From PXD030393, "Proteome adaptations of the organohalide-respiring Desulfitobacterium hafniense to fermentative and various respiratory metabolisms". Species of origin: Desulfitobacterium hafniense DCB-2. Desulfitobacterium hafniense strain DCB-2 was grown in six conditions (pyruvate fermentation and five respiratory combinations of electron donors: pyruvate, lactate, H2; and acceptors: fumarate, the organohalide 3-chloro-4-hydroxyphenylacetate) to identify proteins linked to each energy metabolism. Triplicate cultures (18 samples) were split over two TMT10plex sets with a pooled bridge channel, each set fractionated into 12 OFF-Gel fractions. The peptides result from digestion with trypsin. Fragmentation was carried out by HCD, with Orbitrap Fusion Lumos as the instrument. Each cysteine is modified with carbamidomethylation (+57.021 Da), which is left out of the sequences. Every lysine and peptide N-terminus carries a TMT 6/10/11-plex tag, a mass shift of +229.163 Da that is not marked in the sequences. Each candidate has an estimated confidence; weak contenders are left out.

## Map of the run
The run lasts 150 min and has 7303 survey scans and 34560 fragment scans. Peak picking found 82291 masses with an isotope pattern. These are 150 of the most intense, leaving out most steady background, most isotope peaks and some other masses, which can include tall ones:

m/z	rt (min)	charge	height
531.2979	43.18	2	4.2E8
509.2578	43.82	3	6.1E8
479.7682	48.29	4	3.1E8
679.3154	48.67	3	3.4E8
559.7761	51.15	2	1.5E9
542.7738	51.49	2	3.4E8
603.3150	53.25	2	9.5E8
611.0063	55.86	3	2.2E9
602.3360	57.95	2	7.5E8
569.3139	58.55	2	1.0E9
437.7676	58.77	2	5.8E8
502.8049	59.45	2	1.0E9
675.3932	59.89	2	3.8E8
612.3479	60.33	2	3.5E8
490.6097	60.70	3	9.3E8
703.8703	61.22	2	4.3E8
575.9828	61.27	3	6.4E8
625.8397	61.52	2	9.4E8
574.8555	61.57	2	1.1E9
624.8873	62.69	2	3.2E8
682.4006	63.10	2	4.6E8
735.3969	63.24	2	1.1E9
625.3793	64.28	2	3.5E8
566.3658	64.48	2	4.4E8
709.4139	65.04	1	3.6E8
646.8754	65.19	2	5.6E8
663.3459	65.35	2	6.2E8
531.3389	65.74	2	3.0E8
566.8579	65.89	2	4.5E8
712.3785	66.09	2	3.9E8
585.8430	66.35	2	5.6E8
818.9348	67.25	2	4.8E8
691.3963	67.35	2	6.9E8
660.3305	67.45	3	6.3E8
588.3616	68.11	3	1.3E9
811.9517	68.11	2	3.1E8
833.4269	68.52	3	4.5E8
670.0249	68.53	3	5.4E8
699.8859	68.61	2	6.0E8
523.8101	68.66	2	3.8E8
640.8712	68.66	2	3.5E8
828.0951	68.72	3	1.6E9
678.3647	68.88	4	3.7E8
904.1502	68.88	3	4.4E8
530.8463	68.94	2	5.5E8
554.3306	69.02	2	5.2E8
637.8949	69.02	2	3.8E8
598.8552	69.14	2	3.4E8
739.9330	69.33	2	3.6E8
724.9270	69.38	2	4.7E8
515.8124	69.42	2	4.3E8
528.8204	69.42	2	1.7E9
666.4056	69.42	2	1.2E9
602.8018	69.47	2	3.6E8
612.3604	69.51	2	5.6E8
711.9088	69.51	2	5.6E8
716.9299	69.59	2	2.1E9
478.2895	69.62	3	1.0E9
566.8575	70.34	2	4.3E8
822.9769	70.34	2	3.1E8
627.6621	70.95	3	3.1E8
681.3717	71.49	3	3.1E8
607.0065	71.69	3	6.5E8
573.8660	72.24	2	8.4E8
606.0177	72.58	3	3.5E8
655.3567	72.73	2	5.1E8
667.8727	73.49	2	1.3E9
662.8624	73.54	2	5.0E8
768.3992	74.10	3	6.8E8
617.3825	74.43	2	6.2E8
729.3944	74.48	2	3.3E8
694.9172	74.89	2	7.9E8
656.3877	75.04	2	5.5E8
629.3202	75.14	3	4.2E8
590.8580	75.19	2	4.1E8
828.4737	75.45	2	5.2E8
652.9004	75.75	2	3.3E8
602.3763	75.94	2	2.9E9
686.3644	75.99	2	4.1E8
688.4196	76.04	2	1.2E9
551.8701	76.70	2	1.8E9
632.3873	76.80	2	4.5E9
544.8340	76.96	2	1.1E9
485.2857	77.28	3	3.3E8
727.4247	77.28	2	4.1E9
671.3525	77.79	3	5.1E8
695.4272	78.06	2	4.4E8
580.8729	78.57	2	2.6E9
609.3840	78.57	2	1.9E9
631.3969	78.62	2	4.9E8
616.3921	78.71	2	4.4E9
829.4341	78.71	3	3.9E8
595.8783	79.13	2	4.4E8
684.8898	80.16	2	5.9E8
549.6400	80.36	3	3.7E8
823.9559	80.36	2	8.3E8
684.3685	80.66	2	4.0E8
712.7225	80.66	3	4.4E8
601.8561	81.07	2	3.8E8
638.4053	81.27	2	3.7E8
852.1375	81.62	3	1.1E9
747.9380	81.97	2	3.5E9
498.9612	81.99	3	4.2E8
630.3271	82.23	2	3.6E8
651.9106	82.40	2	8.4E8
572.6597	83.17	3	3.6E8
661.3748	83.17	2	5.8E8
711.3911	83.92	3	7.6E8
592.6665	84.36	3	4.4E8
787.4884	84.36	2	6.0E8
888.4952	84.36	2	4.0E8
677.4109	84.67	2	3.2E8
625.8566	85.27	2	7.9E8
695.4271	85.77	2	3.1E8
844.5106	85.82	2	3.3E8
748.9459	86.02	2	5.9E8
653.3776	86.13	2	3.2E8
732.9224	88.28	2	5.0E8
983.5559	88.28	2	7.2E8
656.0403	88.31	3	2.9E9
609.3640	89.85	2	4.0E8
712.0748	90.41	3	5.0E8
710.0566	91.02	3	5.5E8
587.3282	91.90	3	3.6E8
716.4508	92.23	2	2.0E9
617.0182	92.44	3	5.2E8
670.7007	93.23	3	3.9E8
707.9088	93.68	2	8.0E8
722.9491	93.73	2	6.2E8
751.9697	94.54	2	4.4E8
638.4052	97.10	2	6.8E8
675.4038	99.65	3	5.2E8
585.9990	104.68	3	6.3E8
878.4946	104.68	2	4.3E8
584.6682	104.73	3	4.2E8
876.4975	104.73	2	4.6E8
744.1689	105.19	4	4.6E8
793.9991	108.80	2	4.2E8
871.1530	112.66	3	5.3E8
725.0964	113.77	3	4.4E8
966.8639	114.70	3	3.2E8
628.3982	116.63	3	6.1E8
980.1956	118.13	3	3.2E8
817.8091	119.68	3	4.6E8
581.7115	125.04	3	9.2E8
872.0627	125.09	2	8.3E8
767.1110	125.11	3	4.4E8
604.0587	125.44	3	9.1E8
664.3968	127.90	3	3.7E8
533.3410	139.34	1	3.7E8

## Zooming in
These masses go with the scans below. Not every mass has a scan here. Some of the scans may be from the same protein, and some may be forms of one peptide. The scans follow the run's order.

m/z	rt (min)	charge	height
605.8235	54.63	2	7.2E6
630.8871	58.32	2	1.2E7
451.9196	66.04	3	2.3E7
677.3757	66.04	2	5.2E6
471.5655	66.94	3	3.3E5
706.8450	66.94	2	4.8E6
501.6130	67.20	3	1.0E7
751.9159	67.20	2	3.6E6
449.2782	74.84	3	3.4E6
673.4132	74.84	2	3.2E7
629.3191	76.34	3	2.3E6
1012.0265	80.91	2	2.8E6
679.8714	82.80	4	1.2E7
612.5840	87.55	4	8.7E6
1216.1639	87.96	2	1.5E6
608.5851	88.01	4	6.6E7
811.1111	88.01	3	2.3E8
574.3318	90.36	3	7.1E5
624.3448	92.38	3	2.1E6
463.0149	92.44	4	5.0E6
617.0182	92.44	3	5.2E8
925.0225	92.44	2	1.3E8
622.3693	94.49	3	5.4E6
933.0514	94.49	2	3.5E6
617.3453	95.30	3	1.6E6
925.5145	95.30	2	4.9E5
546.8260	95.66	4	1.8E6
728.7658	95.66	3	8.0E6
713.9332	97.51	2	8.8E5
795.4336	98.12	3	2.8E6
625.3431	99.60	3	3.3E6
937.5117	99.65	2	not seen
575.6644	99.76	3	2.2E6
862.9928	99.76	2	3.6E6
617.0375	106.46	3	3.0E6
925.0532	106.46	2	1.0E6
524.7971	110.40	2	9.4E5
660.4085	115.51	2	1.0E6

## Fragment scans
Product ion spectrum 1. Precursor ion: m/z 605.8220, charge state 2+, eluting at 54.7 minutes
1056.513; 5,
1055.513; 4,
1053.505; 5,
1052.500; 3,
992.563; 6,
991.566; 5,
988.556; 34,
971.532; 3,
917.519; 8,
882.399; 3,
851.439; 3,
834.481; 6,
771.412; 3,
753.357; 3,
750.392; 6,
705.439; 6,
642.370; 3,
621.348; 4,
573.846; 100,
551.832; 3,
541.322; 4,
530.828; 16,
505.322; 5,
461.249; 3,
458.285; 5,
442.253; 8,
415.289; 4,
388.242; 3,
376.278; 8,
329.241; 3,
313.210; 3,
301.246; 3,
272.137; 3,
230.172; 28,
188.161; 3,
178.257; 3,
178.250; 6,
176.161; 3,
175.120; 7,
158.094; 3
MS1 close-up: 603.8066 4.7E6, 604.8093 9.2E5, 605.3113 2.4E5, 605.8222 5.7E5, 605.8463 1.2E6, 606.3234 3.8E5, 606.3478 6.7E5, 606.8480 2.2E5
Proposed peptide: VEYETANR
Conf.: probable
What each peak is:
ion	m/z
y1-NH3	158.09
y1	175.12
whole tag	230.17
y2-NH3	272.14
a1	301.25
b1	329.24
b2	458.29
y4	461.25
b3	621.35
b4	750.39
y6	753.36
b5	851.44
y7	882.40

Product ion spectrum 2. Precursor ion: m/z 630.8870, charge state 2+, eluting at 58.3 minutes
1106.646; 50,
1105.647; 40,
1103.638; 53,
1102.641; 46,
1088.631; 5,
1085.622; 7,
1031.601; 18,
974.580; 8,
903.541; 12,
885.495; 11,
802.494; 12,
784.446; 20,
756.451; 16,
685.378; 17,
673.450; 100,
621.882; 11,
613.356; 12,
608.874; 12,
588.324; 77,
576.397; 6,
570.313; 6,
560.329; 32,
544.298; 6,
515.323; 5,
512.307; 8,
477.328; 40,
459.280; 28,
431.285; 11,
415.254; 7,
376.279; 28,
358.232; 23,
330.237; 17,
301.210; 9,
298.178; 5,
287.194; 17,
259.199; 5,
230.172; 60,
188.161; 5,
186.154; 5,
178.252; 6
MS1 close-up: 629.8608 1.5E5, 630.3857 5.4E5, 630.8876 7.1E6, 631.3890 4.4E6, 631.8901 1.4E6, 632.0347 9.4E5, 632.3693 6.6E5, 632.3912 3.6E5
Proposed peptide: GATEPVTK
Conf.: secure
What each peak is:
ion	m/z
whole tag	230.17
a1	259.20
b1	287.19
int PVT	298.18
a2	330.24
b2	358.23
y1	376.28
a3	431.29
b3	459.28
y2	477.33
a4	560.33
b4-H2O	570.31
y3	576.40
b4	588.32
precursor-H2O^2	621.88
y4	673.45
b5	685.38
a6	756.45
b6	784.45
y5	802.49
b7	885.50
y6	903.54
y7	974.58

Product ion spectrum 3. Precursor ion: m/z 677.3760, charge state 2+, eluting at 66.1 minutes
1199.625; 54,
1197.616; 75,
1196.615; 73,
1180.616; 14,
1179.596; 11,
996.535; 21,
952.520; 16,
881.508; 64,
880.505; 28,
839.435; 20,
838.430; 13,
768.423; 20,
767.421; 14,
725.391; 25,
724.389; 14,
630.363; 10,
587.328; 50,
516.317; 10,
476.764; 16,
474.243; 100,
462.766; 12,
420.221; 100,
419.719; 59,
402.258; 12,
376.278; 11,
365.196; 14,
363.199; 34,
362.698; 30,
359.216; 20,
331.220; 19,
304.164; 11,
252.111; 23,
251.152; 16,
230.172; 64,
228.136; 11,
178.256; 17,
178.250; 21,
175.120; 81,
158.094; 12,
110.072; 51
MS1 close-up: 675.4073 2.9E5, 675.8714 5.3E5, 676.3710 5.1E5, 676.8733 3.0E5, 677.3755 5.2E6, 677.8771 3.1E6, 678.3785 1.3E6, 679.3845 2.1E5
Proposed peptide: EDIHNLVER
Conf.: secure
What each peak is:
ion	m/z
H immonium	110.07
y1-NH3	158.09
y1	175.12
int NL	228.14
whole tag	230.17
int IH	251.15
int HN	252.11
y2	304.16
a1	331.22
b1	359.22
b4^2	362.70
int IHN	365.20
b5^2	419.72
b2	474.24
y4	516.32
b3	587.33
y5	630.36
b4	724.39
y6	767.42
b5	838.43
y7	880.51

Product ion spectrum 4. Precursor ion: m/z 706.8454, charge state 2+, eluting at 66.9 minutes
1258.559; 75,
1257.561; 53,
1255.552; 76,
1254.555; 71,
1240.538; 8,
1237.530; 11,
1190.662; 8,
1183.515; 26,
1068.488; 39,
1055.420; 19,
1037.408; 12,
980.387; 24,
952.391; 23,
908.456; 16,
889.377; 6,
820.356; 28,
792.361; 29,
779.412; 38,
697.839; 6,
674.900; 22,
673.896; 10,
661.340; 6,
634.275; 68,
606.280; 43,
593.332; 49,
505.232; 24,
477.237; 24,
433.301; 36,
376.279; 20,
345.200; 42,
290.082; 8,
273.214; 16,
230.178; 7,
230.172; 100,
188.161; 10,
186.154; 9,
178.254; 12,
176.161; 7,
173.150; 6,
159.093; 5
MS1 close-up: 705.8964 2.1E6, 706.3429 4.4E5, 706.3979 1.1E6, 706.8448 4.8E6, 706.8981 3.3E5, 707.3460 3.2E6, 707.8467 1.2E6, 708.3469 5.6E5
Proposed peptide: DCEWCGK
Conf.: secure
What each peak is:
ion	m/z
W immonium	159.09
whole tag	230.17
int CE	290.08
b1	345.20
y1	376.28
y2	433.30
a2	477.24
b2	505.23
y3	593.33
a3	606.28
b3	634.28
precursor-H2O^2	697.84
y4	779.41
a4	792.36
b4	820.36
y5	908.46
a5	952.39
b5	980.39
b6	1037.41
y6	1068.49

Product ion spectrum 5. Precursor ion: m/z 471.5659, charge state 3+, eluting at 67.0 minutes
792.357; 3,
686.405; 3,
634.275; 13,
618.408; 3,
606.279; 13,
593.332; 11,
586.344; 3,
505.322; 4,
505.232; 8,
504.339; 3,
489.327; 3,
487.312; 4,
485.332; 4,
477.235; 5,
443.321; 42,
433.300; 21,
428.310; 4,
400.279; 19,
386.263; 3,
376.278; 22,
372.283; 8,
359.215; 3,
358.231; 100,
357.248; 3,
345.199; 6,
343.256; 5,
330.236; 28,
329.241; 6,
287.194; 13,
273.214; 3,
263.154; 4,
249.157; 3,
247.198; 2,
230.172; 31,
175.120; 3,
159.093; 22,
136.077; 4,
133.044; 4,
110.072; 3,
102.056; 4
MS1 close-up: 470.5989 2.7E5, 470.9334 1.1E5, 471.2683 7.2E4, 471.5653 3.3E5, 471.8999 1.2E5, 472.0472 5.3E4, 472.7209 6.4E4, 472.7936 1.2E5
Same neutral mass as scan 4, in a different charge state and at about the same time. Recurring here: that scan's b1, b2, b3, y1, y2 and y3.
Proposed peptide: DCEWCGK
Conf.: secure
What each peak is:
ion	m/z
E immonium	102.06
C(cam) immonium	133.04
W immonium	159.09
whole tag	230.17
b1	345.20
y1	376.28
y2	433.30
a2	477.24
b2	505.23
y3	593.33
a3	606.28
b3	634.28

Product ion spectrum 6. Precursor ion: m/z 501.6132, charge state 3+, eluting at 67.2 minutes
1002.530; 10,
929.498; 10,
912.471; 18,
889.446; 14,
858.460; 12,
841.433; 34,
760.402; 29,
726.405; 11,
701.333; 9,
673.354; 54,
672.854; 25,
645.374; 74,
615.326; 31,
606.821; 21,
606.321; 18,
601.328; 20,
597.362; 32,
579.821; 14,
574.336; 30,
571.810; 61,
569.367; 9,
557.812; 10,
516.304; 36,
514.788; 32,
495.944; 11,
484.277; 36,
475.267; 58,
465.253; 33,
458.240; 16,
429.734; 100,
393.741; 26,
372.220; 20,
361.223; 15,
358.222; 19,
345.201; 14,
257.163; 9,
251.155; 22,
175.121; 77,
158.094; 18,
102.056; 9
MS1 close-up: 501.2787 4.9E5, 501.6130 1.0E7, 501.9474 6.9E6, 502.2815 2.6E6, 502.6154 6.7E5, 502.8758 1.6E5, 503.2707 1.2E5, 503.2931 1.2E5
Proposed peptide: DRLEDAVNSVR
Conf.: secure
What each peak is:
ion	m/z
E immonium	102.06
y1-NH3	158.09
y1	175.12
b2^2	251.16
y2-NH3	257.16
b1	345.20
y3	361.22
b4^2	372.22
b5^2	429.73
y4-NH3	458.24
b6^2	465.25
y4	475.27
b2-NH3	484.28
precursor-NH3^3	495.94
b7^2	514.79
b8^2	571.81
y5	574.34
y10^2	579.82
b3-NH3	597.36
b9-H2O^2	606.32
b9-H2O^2 13C	606.82
b9^2	615.33
y6	645.37
b4-NH3	726.41
y7	760.40
b5-NH3	841.43
b5	858.46
y8	889.45
b6-NH3	912.47
b6	929.50
y9	1002.53

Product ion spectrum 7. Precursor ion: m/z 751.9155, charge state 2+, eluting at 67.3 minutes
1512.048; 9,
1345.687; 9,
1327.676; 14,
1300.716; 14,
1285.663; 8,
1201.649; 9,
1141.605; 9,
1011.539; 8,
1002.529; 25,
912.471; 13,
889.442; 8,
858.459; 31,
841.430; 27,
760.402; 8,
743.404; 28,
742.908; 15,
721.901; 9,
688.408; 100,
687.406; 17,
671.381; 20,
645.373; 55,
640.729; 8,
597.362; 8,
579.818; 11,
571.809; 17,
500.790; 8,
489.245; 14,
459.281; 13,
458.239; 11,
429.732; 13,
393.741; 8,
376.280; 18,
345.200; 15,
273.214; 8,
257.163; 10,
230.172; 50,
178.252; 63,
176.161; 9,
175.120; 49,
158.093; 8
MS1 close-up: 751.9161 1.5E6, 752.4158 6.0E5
The same neutral mass as scan 6, in a different charge state and at about the same time. The peaks in common include scan 6's b5^2, b8^2, y1, y6, y7, y8, y9 and y10^2.
Proposed peptide: DRLEDAVNSVR
Conf.: secure
What each peak is:
ion	m/z
y1-NH3	158.09
y1	175.12
whole tag	230.17
y2-NH3	257.16
b1	345.20
b5^2	429.73
y4-NH3	458.24
b8^2	571.81
y10^2	579.82
b3-NH3	597.36
y6	645.37
precursor-H2O^2	742.91
precursor-NH3^2	743.40
y7	760.40
b5-NH3	841.43
b5	858.46
y8	889.44
b6-NH3	912.47
y9	1002.53
b7-NH3	1011.54
y10-NH3	1141.61

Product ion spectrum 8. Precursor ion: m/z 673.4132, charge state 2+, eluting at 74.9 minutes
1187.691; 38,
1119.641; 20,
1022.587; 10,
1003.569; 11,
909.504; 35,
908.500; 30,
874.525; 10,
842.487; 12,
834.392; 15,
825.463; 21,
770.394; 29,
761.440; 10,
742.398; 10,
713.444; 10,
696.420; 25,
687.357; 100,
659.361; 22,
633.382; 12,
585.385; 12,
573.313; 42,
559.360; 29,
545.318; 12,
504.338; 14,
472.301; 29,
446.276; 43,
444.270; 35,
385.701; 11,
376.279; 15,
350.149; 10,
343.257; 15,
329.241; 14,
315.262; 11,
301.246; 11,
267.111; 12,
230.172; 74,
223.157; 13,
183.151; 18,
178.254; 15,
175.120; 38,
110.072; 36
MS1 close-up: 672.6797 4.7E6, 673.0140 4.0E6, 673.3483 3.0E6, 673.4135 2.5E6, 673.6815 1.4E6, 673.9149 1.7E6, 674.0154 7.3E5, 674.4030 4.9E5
Proposed peptide: LELQEQK
Conf.: secure
What each peak is:
ion	m/z
whole tag	230.17
a1	315.26
b1	343.26
y1	376.28
b2	472.30
y2	504.34
b3	585.39
y3	633.38
b4-NH3	696.42
b4	713.44
y4	761.44
b5-NH3	825.46
b5	842.49
y5	874.53
y6	1003.57
Apparently also in the isolation window: VDENM[+15.9949]PLM[+15.9949]EHISALR [z=3] - y1 175.12, b2 444.27, y4 446.28, y5 559.36, b3 573.31, b4 687.36, b5 834.39

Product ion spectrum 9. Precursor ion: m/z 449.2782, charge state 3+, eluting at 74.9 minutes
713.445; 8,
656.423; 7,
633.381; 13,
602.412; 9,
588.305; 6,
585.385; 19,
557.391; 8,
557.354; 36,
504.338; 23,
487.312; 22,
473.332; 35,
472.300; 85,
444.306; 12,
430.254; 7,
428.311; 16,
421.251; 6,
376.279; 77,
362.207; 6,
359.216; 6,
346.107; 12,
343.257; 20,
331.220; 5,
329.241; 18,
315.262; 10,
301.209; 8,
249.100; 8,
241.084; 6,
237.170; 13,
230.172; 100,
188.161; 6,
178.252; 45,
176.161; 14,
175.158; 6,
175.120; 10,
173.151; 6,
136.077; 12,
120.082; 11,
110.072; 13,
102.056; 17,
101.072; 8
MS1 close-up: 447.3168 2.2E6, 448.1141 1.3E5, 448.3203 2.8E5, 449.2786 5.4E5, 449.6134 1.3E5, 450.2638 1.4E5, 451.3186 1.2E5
The same neutral mass as scan 8, in a different charge state and at about the same time. Recurring here: that scan's b1, b2, b3, b4, y1, y2 and y3.
Proposed peptide: LELQEQK
Conf.: secure
What each peak is:
ion	m/z
Q immonium	101.07
E immonium	102.06
whole tag	230.17
a1	315.26
b1	343.26
y1	376.28
a2	444.31
b2	472.30
y2-NH3	487.31
y2	504.34
a3	557.39
b3	585.39
y3	633.38
b4	713.45

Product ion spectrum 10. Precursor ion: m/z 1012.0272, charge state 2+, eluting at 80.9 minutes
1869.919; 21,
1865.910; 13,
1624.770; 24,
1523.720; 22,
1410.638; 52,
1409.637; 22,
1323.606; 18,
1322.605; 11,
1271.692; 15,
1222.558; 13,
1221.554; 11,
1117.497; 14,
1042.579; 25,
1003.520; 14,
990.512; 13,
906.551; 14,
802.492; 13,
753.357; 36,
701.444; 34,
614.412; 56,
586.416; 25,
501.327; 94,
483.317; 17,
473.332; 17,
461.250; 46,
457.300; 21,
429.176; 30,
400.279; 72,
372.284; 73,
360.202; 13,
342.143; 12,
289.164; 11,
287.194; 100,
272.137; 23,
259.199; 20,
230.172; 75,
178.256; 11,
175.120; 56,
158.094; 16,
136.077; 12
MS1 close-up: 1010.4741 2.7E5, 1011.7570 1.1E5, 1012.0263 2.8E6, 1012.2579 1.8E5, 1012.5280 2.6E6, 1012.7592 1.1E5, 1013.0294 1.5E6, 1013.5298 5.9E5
Relative to scan 1, this peptide measures about 812.41 Da heavier. The peaks in common include that scan's y1, y4 and y6.
Proposed peptide: GITISTSH[+15.9949]VEYETANR
Conf.: favoured
What each peak is:
ion	m/z
Y immonium	136.08
y1-NH3	158.09
y1	175.12
whole tag	230.17
a1	259.20
y2-NH3	272.14
b1	287.19
y2	289.16
int TSH[+15.9949]	342.14
y3	360.20
a2	372.28
b2	400.28
int STSH[+15.9949]	429.18
y4	461.25
a3	473.33
b3-H2O	483.32
b3	501.33
a4	586.42
b4	614.41
b5	701.44
y6	753.36
b6	802.49
precursor-NH3^2	1003.52
b8	1042.58
y9-NH3	1117.50
y10	1221.55
y10 13C	1222.56
y11	1322.61
y11 13C	1323.61
y12	1409.64

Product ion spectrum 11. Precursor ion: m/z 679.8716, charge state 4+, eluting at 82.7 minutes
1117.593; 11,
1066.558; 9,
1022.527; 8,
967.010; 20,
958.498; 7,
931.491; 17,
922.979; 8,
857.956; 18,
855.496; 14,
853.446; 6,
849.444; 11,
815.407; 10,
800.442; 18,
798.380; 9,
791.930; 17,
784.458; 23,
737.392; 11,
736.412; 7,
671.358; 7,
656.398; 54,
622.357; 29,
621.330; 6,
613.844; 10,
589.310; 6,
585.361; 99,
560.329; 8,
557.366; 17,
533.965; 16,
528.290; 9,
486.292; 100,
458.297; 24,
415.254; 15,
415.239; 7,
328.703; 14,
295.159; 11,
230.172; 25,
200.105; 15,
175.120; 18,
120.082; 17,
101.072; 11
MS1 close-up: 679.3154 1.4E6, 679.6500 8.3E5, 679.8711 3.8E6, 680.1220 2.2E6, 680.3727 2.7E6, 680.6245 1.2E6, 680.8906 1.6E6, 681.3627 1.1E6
Proposed peptide: AGGAVAQAFDQIDKAPEERER
Conf.: secure
What each peak is:
ion	m/z
Q immonium	101.07
F immonium	120.08
y1	175.12
int AQ	200.11
whole tag	230.17
y4^2	295.16
y8^3	415.24
b3	415.25
a4	458.30
b4	486.29
y11^3	533.97
a5	557.37
b5	585.36
y4	589.31
y8-NH3^2	613.84
y13^3	621.33
y8^2	622.36
b6	656.40
y9-NH3^2	671.36
y10^2	736.41
b7	784.46
y11-NH3^2	791.93
y6-NH3	798.38
y11^2	800.44
y6	815.41
y12-NH3^2	849.44
b8	855.50
y12^2	857.96
y13-NH3^2	922.98
y13^2	931.49
y14-NH3^2	958.50
y14^2	967.01
y15-NH3^2	1022.53
y16^2	1066.56
b10	1117.59

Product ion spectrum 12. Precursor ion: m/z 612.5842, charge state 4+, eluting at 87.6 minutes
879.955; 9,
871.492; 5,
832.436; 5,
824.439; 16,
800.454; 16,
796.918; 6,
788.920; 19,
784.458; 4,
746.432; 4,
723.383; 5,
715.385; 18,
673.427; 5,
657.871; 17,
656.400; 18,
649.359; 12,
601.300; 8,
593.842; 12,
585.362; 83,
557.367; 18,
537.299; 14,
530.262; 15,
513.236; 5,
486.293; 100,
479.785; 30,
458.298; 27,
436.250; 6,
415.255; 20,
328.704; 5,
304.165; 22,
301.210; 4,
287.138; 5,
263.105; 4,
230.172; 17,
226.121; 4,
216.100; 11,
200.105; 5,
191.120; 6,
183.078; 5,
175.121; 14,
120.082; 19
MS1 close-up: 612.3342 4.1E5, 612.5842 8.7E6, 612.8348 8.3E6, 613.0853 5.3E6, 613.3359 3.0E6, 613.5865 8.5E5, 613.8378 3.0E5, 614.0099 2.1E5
Proposed peptide: unassigned

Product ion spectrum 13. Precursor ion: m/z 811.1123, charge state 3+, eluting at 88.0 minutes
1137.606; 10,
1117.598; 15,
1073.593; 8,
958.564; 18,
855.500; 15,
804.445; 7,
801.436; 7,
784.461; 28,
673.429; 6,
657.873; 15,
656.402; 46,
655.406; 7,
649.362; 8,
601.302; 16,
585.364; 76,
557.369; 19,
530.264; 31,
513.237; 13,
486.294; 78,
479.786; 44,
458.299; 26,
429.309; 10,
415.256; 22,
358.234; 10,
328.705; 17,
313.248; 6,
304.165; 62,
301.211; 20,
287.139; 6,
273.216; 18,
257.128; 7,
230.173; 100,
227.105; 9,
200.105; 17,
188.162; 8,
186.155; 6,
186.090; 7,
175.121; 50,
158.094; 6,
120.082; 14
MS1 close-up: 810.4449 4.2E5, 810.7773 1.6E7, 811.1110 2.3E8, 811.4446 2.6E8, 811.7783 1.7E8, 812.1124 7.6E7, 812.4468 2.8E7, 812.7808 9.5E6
Against scan 11, the neutral mass is about 285.14 Da lighter. Shared peaks include that scan's b3, b4, b5, b6, b7, b8, b10 and y1. Moved by the same mass, divided by the ion's charge: that scan's y4 to 304.17 (y2 here), y6 to 530.26 (y4 here), y8^2 to 479.79 (y6^2 here), y11^2 to 657.87 (y9^2 here).
Proposed peptide: AGGAVAQAFDQIDKAPEER
Conf.: secure
What each peak is:
ion	m/z
F immonium	120.08
y1-NH3	158.09
y1	175.12
int GGA	186.09
int AQ	200.11
int PE	227.11
whole tag	230.17
a1	273.22
y2-NH3	287.14
b1	301.21
y2	304.17
b2	358.23
b3	415.26
int KA	429.31
a4	458.30
y6^2	479.79
b4	486.29
y4-NH3	513.24
y4	530.26
a5	557.37
b5	585.36
y5	601.30
y9-NH3^2	649.36
int KAPE	655.41
b6	656.40
y9^2	657.87
b7	784.46
b8	855.50
y6	958.56
y7	1073.59
b10	1117.60

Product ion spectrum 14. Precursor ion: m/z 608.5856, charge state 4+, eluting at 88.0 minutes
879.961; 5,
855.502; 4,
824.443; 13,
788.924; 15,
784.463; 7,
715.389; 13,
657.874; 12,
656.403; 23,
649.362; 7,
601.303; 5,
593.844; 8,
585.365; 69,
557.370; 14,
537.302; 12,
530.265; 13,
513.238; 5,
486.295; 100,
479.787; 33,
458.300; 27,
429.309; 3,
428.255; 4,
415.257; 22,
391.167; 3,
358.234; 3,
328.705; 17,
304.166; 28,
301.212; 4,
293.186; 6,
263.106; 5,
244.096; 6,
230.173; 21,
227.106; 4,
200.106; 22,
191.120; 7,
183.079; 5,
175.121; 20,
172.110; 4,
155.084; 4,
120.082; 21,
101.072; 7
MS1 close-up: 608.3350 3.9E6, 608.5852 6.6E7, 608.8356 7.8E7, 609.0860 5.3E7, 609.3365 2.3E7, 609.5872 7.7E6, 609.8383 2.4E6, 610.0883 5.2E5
The same neutral mass as scan 13, at another charge and at about the same time. The peaks in common include scan 13's b7, b8, y1, y2, y4, y5, y6^2 and y9^2.
Proposed peptide: AGGAVAQAFDQIDKAPEER
Conf.: secure
What each peak is:
ion	m/z
Q immonium	101.07
F immonium	120.08
int AQ-CO	172.11
y1	175.12
int AQ	200.11
int PE	227.11
whole tag	230.17
int DQ	244.10
int FD	263.11
b1	301.21
y2	304.17
b2	358.23
int FDQ	391.17
b3	415.26
int KA	429.31
a4	458.30
y6^2	479.79
b4	486.30
y4-NH3	513.24
y4	530.27
y7^2	537.30
a5	557.37
b5	585.37
y8^2	593.84
y5	601.30
y9-NH3^2	649.36
b6	656.40
y9^2	657.87
y10^2	715.39
b7	784.46
y11^2	788.92
y12^2	824.44
b8	855.50
y13-NH3^2	879.96

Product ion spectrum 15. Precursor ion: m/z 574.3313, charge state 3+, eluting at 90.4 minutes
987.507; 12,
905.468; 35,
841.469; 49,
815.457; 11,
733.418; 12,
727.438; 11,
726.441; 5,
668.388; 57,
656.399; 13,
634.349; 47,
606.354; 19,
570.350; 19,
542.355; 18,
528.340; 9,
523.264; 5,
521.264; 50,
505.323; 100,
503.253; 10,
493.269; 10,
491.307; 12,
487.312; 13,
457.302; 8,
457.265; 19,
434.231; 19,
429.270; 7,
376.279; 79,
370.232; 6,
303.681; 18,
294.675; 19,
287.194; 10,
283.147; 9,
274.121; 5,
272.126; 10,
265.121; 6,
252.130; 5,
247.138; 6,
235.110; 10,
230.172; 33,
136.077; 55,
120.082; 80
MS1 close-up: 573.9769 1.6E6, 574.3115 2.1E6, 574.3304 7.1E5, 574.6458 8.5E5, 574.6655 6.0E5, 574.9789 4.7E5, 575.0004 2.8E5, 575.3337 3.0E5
Proposed peptide: GAVAQAFDQIDK
Conf.: secure
What each peak is:
ion	m/z
F immonium	120.08
whole tag	230.17
b1	287.19
y1	376.28
b3	457.30
y2	491.31
b4	528.34
b5	656.40
b6	727.44

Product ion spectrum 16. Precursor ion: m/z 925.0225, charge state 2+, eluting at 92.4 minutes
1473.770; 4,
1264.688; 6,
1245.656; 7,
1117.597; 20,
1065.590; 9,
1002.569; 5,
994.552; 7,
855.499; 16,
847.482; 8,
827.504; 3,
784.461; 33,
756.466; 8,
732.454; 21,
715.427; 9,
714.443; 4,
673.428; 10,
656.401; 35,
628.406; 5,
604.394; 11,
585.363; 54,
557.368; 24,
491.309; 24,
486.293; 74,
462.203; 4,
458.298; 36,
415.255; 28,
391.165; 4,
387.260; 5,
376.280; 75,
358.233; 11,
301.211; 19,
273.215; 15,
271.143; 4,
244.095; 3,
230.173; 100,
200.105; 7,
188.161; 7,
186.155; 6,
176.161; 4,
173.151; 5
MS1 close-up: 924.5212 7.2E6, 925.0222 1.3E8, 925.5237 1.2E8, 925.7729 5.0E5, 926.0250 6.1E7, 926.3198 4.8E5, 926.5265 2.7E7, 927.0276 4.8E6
Relative to scan 15, the neutral mass is about 128.06 Da heavier. Shared peaks include that scan's y1 and y2. Shifted by that mass: that scan's b1 to 415.26 (b3 here), b3 to 585.36 (b5 here), b4 to 656.40 (b6 here), b5 to 784.46 (b7 here), b6 to 855.50 (b8 here).
Proposed peptide: AGGAVAQAFDQIDK
Conf.: secure
What each peak is:
ion	m/z
int AQ	200.11
whole tag	230.17
int DQ	244.10
int AQA	271.14
a1	273.22
b1	301.21
b2	358.23
y1	376.28
a3	387.26
int FDQ	391.17
b3	415.26
a4	458.30
int QAFD	462.20
b4	486.29
y2	491.31
a5	557.37
b5	585.36
y3	604.39
a6	628.41
b6	656.40
y4-H2O	714.44
y4-NH3	715.43
y4	732.45
a7	756.47
b7	784.46
a8	827.50
y5	847.48
b8	855.50
y6	994.55
b9	1002.57
y7	1065.59
b10	1117.60
b11	1245.66
y9	1264.69
b13	1473.77

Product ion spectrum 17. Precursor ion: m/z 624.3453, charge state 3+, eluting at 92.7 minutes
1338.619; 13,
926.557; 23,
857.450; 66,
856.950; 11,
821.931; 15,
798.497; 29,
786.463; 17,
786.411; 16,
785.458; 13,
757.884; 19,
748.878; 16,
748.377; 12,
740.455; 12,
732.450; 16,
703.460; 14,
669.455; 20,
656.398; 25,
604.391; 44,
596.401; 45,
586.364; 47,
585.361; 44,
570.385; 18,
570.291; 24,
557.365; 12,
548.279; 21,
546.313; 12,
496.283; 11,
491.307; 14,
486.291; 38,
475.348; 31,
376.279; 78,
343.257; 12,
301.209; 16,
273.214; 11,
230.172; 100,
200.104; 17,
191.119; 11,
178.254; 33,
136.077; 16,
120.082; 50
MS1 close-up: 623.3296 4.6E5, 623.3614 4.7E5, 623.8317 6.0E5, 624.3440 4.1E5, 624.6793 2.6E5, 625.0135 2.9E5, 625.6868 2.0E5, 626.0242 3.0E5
Compared with scan 16, the neutral mass is about 21.98 Da heavier. The peaks in common include scan 16's b1, b4, b5, b6, y1, y2, y3 and y4.
Proposed peptide: AGGAVAQAFDQIDK, carrying a sodium ion in place of a proton (+21.982 Da) at an undetermined site
Conf.: probable
What each peak is:
ion	m/z
F immonium	120.08
whole tag	230.17
a1	273.21
b1	301.21
y1	376.28
b4	486.29
y2	491.31
a5	557.37
b5	585.36
y3	604.39
b6	656.40
y4	732.45

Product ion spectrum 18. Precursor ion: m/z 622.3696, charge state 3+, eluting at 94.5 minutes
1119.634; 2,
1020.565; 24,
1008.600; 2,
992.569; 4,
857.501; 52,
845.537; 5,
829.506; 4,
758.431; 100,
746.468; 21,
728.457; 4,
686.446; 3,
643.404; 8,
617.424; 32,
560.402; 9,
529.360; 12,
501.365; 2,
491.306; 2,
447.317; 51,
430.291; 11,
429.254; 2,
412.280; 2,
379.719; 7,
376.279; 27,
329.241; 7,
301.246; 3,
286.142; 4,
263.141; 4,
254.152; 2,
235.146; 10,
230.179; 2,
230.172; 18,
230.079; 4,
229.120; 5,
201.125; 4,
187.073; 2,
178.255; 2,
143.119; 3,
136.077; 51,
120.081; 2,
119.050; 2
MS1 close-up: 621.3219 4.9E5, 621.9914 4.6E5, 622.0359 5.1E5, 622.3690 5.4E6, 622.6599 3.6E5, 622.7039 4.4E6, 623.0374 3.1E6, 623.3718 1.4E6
Proposed peptide: VTVNDVYVEGIAK
Conf.: secure
What each peak is:
ion	m/z
Y immonium	136.08
int EG	187.07
int TV	201.13
int VE	229.12
int ND	230.08
whole tag	230.17
int VY-CO	235.15
int VY	263.14
int VEG	286.14
a1	301.25
b1	329.24
y1	376.28
b2-H2O	412.28
b2	430.29
y2	447.32
a3	501.37
b3	529.36
y3	560.40
y4	617.42
b4	643.40
y5-H2O	728.46
y5	746.47
b5	758.43
a6	829.51
y6	845.54
b6	857.50
a7	992.57
y7	1008.60
b7	1020.57
b8	1119.63

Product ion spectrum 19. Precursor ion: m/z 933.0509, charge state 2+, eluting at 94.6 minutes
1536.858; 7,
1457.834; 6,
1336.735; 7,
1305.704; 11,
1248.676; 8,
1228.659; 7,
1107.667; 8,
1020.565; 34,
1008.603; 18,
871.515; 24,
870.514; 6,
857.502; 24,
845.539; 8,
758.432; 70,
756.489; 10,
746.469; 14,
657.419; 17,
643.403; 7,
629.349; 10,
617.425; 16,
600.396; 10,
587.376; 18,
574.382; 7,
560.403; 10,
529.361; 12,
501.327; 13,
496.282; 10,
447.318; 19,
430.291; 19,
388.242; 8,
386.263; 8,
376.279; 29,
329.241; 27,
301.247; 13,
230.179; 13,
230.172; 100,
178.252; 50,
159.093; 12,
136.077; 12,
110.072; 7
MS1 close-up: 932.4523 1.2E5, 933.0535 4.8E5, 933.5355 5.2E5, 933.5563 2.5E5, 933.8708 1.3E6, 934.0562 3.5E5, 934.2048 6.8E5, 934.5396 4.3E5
Same neutral mass as scan 18, at another charge and at about the same time. Recurring here: that scan's b7, y1, y2, y3, y4, y5, y6 and y7.
Proposed peptide: VTVNDVYVEGIAK
Conf.: secure
What each peak is:
ion	m/z
Y immonium	136.08
whole tag	230.17
a1	301.25
b1	329.24
y1	376.28
b2	430.29
y2	447.32
b3	529.36
y3	560.40
y4-NH3	600.40
y4	617.43
b4	643.40
y5	746.47
b5	758.43
y6	845.54
b6	857.50
y7	1008.60
b7	1020.57
y8	1107.67
b9	1248.68
b10	1305.70
y10	1336.74
y12	1536.86

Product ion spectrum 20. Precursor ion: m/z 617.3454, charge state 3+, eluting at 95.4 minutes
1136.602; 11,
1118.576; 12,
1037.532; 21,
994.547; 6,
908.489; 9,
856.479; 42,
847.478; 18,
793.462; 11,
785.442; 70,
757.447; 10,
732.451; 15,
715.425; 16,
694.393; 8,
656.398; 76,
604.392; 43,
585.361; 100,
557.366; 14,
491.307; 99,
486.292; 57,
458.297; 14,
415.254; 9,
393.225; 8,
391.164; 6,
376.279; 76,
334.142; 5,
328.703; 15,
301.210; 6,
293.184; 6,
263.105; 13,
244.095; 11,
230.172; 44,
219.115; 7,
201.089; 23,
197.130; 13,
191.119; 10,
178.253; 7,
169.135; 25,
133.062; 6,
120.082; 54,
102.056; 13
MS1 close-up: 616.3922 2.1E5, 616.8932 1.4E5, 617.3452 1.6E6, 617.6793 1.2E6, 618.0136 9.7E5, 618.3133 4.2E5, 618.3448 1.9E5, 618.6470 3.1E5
Against scan 16, this peptide measures about 0.98 Da heavier. Recurring here: that scan's b5, b6, y1, y2, y3, y4, y5 and y6. Shifted by that mass: scan 16's b7 to 785.44, b8 to 856.48, b10 to 1118.58.
Proposed peptide: AGGAVAQ[+0.9840]AFDQIDK
Conf.: secure
What each peak is:
ion	m/z
F immonium	120.08
int AF-CO	191.12
int AQ[+0.9840]	201.09
int AF	219.12
whole tag	230.17
int DQ	244.10
int FD	263.11
b1	301.21
int AFD	334.14
y1	376.28
int FDQ	391.16
b3	415.25
a4	458.30
b4	486.29
y2	491.31
a5	557.37
b5	585.36
y3	604.39
b6	656.40
y4-NH3	715.43
y4	732.45
a7	757.45
b7	785.44
y5	847.48
b8	856.48
y6	994.55
b10	1118.58

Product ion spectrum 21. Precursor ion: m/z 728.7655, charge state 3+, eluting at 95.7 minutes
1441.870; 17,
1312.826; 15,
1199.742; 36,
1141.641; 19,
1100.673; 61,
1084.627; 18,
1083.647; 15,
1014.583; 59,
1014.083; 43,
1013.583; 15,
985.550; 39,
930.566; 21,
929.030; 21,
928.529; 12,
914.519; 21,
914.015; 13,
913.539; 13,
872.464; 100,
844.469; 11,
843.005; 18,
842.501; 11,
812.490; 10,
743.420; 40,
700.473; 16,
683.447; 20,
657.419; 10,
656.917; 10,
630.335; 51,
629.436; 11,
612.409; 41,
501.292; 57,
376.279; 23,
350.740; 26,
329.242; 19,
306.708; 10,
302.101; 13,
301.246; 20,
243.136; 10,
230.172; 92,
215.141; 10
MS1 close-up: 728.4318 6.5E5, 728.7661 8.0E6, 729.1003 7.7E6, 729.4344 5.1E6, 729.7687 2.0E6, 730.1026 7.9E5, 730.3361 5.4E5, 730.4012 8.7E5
Proposed peptide: VGDEIEIVGLTEAPRK
Conf.: secure
What each peak is:
ion	m/z
int LT	215.14
whole tag	230.17
int EI	243.14
a1	301.25
int GDE	302.10
y3-NH3^2	306.71
b1	329.24
y4^2	350.74
y1	376.28
b3	501.29
y3-NH3	612.41
y3	629.44
b4	630.34
y10^2	656.92
y10^2 13C	657.42
y4-NH3	683.45
y4	700.47
b5	743.42
y5-NH3	812.49
y13^2	842.50
y13^2 13C	843.01
a6	844.47
b6	872.46
y6-NH3	913.54
y15^2	928.53
y15^2 13C	929.03
y6	930.57
b7	985.55
y8-NH3	1083.65
b8	1084.63
y8	1100.67
b9	1141.64
y9	1199.74
y10	1312.83
y11	1441.87

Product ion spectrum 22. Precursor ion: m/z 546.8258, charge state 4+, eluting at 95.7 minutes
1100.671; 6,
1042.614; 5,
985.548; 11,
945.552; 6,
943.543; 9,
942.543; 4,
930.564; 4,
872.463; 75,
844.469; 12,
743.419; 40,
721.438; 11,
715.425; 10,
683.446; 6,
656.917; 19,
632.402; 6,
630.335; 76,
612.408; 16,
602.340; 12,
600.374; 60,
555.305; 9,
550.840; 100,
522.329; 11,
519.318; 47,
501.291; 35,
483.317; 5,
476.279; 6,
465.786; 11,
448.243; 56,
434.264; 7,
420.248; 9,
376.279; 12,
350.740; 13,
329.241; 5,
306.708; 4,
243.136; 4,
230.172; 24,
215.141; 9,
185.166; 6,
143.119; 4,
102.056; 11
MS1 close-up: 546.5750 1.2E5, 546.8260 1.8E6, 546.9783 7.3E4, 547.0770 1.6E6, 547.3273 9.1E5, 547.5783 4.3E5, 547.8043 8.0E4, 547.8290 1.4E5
Same neutral mass as scan 21, at another charge and at about the same time. The peaks in common include scan 21's b5, b6, b7, y1, y4^2, y6, y8 and y10^2.
Proposed peptide: VGDEIEIVGLTEAPRK
Conf.: secure
What each peak is:
ion	m/z
E immonium	102.06
int LT	215.14
whole tag	230.17
int EI	243.14
y3-NH3^2	306.71
b1	329.24
y4^2	350.74
y1	376.28
y6^2	465.79
b3	501.29
y7^2	522.33
y8^2	550.84
y9^2	600.37
a4	602.34
y3-NH3	612.41
b4	630.34
y10^2	656.92
y4-NH3	683.45
a5	715.43
y11^2	721.44
b5	743.42
a6	844.47
b6	872.46
y6	930.56
b7	985.55
y8	1100.67

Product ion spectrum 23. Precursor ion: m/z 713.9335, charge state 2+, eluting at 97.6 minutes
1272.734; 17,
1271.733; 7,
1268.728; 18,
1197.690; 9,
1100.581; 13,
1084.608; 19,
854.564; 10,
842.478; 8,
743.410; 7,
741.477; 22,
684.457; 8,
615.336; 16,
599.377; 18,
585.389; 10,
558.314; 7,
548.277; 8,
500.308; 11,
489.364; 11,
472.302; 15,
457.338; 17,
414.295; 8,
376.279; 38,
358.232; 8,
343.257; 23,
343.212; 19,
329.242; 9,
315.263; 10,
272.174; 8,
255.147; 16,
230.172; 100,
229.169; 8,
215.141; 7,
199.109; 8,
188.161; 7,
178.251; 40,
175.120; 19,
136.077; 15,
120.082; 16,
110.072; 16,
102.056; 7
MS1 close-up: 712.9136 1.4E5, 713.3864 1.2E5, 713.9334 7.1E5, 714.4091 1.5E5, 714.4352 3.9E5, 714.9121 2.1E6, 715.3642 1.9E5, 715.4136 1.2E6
Proposed peptide: IEIVGLTEAPR
Conf.: secure
What each peak is:
ion	m/z
E immonium	102.06
y1	175.12
whole tag	230.17
y2-NH3	255.15
y2	272.17
a1	315.26
y3	343.21
b1	343.26
b2	472.30
b3	585.39
b4	684.46
b5	741.48
y7	743.41
y8	842.48
b6	854.56
y10	1084.61

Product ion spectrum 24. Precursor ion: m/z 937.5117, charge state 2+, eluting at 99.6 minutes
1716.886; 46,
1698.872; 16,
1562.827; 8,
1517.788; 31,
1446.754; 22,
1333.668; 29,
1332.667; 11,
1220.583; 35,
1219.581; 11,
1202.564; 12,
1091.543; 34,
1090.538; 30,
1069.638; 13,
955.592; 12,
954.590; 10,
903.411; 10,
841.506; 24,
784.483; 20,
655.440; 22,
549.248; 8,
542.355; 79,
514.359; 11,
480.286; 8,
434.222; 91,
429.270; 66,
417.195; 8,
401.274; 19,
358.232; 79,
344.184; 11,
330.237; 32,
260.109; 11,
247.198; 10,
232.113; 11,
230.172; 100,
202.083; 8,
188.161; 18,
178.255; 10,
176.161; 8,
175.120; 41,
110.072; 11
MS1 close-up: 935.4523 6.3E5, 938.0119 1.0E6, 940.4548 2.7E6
Proposed peptide: QALIEGINSVADCVR
Conf.: secure
What each peak is:
ion	m/z
y1	175.12
int NS	202.08
whole tag	230.17
int CV-CO	232.11
int CV	260.11
a1	330.24
b1	358.23
a2	401.27
y3-NH3	417.20
b2	429.27
y3	434.22
a3	514.36
b3	542.36
y4	549.25
b4	655.44
b5	784.48
b6	841.51
y8-NH3	903.41
b7	954.59
b7 13C	955.59
y10	1090.54
y10 13C	1091.54
y11-NH3	1202.56
y11	1219.58
y12	1332.67

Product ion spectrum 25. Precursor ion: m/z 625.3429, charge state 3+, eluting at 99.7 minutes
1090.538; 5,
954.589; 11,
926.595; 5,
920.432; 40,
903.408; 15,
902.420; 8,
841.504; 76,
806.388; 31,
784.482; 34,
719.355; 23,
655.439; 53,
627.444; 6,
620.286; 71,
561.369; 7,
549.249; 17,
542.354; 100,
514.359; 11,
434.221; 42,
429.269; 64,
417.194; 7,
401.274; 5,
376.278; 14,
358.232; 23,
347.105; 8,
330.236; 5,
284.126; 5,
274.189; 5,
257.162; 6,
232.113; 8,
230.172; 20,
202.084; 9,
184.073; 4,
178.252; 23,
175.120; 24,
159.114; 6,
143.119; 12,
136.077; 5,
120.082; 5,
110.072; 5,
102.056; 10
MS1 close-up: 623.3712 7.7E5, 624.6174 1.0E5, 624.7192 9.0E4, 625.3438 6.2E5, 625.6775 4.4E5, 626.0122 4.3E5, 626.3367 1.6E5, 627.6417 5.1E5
The same neutral mass as scan 24, in a different charge state and at about the same time. The peaks in common include scan 24's b4, b5, b6, b7, y1, y3, y4 and y10.
Proposed peptide: QALIEGINSVADCVR
Conf.: secure
What each peak is:
ion	m/z
E immonium	102.06
y1	175.12
int NS-H2O	184.07
int NS	202.08
whole tag	230.17
y2-NH3	257.16
y2	274.19
a1	330.24
int ADC	347.11
b1	358.23
a2	401.27
y3-NH3	417.19
b2	429.27
y3	434.22
a3	514.36
b3	542.35
y4	549.25
y5	620.29
a4	627.44
b4	655.44
y6	719.36
b5	784.48
y7	806.39
b6	841.50
y8-H2O	902.42
y8-NH3	903.41
y8	920.43
a7	926.60
b7	954.59
y10	1090.54

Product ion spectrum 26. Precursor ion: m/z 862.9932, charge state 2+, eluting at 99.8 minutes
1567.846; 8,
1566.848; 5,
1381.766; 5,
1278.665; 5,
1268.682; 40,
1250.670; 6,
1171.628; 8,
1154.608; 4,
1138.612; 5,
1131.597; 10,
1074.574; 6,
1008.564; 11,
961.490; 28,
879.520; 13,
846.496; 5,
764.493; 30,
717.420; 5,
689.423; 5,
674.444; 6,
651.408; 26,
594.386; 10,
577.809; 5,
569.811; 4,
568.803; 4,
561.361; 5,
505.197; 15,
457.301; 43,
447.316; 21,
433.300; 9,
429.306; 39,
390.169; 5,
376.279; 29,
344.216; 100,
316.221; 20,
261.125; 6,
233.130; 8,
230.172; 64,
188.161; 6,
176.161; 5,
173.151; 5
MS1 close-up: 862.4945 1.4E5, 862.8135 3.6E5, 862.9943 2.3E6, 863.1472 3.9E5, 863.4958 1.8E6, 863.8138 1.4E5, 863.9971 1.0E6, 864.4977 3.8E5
Proposed peptide: NLPYEDLGFAK
Conf.: secure
What each peak is:
ion	m/z
whole tag	230.17
int PY-CO	233.13
int PY	261.13
a1	316.22
b1	344.22
y1	376.28
int PYE	390.17
a2	429.31
y2	447.32
b2	457.30
int PYED	505.20
y8-NH3^2	577.81
y3	594.39
y4	651.41
a4	689.42
b4	717.42
y5	764.49
y6	879.52
b6	961.49
y7	1008.56
b7	1074.57
b8	1131.60
y8-NH3	1154.61
y8	1171.63
y9-H2O	1250.67
y9	1268.68
b9	1278.67
y10	1381.77

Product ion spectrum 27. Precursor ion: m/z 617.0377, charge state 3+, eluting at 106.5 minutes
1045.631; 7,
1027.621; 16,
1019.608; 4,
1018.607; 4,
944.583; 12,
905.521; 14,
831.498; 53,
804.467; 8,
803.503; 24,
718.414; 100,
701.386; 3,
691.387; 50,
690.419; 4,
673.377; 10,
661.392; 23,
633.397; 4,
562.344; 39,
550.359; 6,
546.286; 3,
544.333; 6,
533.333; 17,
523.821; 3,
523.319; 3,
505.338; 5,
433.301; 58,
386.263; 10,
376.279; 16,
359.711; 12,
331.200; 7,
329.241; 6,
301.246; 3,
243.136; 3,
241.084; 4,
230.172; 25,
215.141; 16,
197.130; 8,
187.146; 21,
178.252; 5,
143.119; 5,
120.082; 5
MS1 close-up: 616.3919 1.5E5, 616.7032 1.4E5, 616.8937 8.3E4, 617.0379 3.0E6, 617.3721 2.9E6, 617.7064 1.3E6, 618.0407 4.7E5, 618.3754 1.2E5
Proposed peptide: VGFQGIITIEEGK
Conf.: secure
What each peak is:
ion	m/z
F immonium	120.08
int IT-CO	187.15
int IT-H2O	197.13
int IT	215.14
whole tag	230.17
int IE	243.14
a1	301.25
b1	329.24
y1	376.28
b2	386.26
y2	433.30
a3	505.34
b3	533.33
y3-H2O	544.33
y3	562.34
a4	633.40
b4	661.39
y4-H2O	673.38
a5	690.42
y4	691.39
b5-NH3	701.39
b5	718.41
a6	803.50
y5	804.47
b6	831.50
y6	905.52
b7	944.58
y7	1018.61
y7 13C	1019.61
b8-H2O	1027.62
b8	1045.63

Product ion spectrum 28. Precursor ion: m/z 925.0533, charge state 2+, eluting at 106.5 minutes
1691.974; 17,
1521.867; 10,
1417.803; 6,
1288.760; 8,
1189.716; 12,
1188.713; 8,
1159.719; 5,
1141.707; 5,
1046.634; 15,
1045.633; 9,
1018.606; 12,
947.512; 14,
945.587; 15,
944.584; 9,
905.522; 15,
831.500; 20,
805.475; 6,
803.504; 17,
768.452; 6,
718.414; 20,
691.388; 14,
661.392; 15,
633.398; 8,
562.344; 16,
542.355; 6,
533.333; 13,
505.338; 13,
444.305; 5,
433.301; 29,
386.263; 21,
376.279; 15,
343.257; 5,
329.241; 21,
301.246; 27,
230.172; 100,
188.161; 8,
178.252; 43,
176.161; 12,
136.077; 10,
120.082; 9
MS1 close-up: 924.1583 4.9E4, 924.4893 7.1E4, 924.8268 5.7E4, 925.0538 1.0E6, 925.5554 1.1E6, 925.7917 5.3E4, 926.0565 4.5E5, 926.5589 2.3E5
Same neutral mass as scan 27, at another charge and at about the same time. Shared peaks include scan 27's b7, b8, y1, y2, y3, y4, y6 and y7.
Proposed peptide: VGFQGIITIEEGK
Conf.: secure
What each peak is:
ion	m/z
F immonium	120.08
whole tag	230.17
a1	301.25
b1	329.24
y1	376.28
b2	386.26
y2	433.30
a3	505.34
b3	533.33
y3	562.34
a4	633.40
b4	661.39
y4	691.39
b5	718.41
a6	803.50
b6	831.50
y6	905.52
b7	944.58
y7	1018.61
b8	1045.63
y9	1188.71

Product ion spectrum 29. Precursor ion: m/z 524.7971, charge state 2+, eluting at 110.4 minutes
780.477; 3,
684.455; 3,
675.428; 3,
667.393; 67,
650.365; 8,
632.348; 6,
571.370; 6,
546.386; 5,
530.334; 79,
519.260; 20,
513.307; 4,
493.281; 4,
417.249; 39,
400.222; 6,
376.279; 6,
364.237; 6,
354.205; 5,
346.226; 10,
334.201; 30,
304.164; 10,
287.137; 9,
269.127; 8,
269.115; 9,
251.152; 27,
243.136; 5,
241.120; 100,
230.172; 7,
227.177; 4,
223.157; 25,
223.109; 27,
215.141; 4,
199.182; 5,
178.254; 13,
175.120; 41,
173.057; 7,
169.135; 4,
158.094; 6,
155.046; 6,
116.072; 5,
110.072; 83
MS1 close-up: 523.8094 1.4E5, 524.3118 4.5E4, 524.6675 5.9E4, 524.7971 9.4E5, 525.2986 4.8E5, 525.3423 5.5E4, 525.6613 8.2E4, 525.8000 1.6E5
Proposed peptide: no reliable match

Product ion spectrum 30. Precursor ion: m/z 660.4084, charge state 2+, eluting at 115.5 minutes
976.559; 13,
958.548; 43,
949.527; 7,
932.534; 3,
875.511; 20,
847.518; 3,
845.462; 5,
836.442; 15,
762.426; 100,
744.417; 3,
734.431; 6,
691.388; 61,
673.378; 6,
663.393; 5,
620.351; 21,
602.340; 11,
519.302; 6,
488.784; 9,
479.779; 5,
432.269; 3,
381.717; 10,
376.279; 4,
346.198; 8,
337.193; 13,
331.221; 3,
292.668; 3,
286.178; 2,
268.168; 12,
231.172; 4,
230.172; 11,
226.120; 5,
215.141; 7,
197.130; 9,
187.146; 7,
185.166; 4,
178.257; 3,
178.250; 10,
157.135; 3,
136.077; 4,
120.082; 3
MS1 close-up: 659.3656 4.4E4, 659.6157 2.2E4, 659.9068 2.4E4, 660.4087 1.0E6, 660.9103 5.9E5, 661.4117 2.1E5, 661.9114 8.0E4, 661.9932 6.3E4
Proposed peptide: TTSTAAITLVL
Conf.: secure
What each peak is:
ion	m/z
int IT-CO	187.15
int IT-H2O	197.13
int IT	215.14
whole tag	230.17
y2	231.17
int AIT-H2O	268.17
int AIT	286.18
b1	331.22
b2	432.27
b3	519.30
b4-H2O	602.34
b4	620.35
a5	663.39
b5-H2O	673.38
b5	691.39
a6	734.43
b6-H2O	744.42
b6	762.43
a7	847.52
b7	875.51
b8-H2O	958.55
b8	976.56

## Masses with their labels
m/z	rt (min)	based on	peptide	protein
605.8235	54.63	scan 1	VEYETANR	tuf
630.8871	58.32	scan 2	GATEPVTK	rplV
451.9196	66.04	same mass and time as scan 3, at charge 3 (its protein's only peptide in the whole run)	EDIHNLVER	DUF2281 domain-containing protein (B8FR27) (rests on one peptide)
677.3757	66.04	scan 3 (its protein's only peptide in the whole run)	EDIHNLVER	DUF2281 domain-containing protein (B8FR27) (rests on one peptide)
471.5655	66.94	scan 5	DCEWCGK	tuf
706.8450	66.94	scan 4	DCEWCGK	tuf
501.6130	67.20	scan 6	DRLEDAVNSVR	60 kDa chaperonin (B8FVZ7)
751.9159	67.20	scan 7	DRLEDAVNSVR	60 kDa chaperonin (B8FVZ7)
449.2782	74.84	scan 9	LELQEQK	60 kDa chaperonin (B8FVZ7)
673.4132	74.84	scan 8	LELQEQK	60 kDa chaperonin (B8FVZ7)
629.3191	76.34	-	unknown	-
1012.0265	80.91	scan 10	GITISTSH[+15.9949]VEYETANR (uncertain)	tuf, if the peptide is right
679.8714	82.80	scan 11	AGGAVAQAFDQIDKAPEERER	tuf
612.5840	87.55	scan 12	unknown	-
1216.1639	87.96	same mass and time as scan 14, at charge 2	AGGAVAQAFDQIDKAPEER	tuf
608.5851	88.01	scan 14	AGGAVAQAFDQIDKAPEER	tuf
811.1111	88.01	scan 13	AGGAVAQAFDQIDKAPEER	tuf
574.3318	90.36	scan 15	GAVAQAFDQIDK	tuf
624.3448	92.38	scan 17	AGGAVAQAFDQIDK and a sodium ion in place of a proton (+21.982 Da), position not fixed by the fragments	tuf
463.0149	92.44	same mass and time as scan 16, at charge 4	AGGAVAQAFDQIDK	tuf
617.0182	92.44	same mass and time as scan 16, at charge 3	AGGAVAQAFDQIDK	tuf
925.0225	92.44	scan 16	AGGAVAQAFDQIDK	tuf
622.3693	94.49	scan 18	VTVNDVYVEGIAK	Homoserine dehydrogenase (B8FU93)
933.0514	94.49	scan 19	VTVNDVYVEGIAK	Homoserine dehydrogenase (B8FU93)
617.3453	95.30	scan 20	AGGAVAQ[+0.9840]AFDQIDK	tuf
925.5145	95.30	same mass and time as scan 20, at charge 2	AGGAVAQ[+0.9840]AFDQIDK	tuf
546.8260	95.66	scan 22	VGDEIEIVGLTEAPRK	tuf
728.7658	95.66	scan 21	VGDEIEIVGLTEAPRK	tuf
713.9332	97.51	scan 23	IEIVGLTEAPR	tuf
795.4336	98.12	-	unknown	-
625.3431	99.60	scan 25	QALIEGINSVADCVR	60 kDa chaperonin (B8FVZ7)
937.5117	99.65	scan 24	QALIEGINSVADCVR	60 kDa chaperonin (B8FVZ7)
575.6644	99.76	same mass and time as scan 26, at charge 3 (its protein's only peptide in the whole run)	NLPYEDLGFAK	1-(5-phosphoribosyl)-5-amino-4-imidazole-carboxylate (AIR) carboxylase (B8FYL2) (rests on one peptide)
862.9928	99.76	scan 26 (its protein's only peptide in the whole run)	NLPYEDLGFAK	1-(5-phosphoribosyl)-5-amino-4-imidazole-carboxylate (AIR) carboxylase (B8FYL2) (rests on one peptide)
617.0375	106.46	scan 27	VGFQGIITIEEGK	60 kDa chaperonin (B8FVZ7)
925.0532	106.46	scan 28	VGFQGIITIEEGK	60 kDa chaperonin (B8FVZ7)
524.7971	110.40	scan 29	unknown	-
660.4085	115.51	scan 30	TTSTAAITLVL	tuf

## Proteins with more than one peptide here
- Scans 1, 4, 5, 11, 13, 14, 15, 16, 17, 20, 21, 22, 23 and 30: 9 peptides of Elongation factor Tu (tuf, B8G1W4). These scans cover residues 26-36, 39-59, 68-75, 187-193 and 244-259 of its 400 residues. Scan 10 may belong here too.
- Scans 6, 7, 8, 9, 24, 25, 27 and 28: 4 peptides of 60 kDa chaperonin (Dhaf_0719, B8FVZ7). These scans cover residues 13-27, 167-179 and 385-402 of its 523 residues.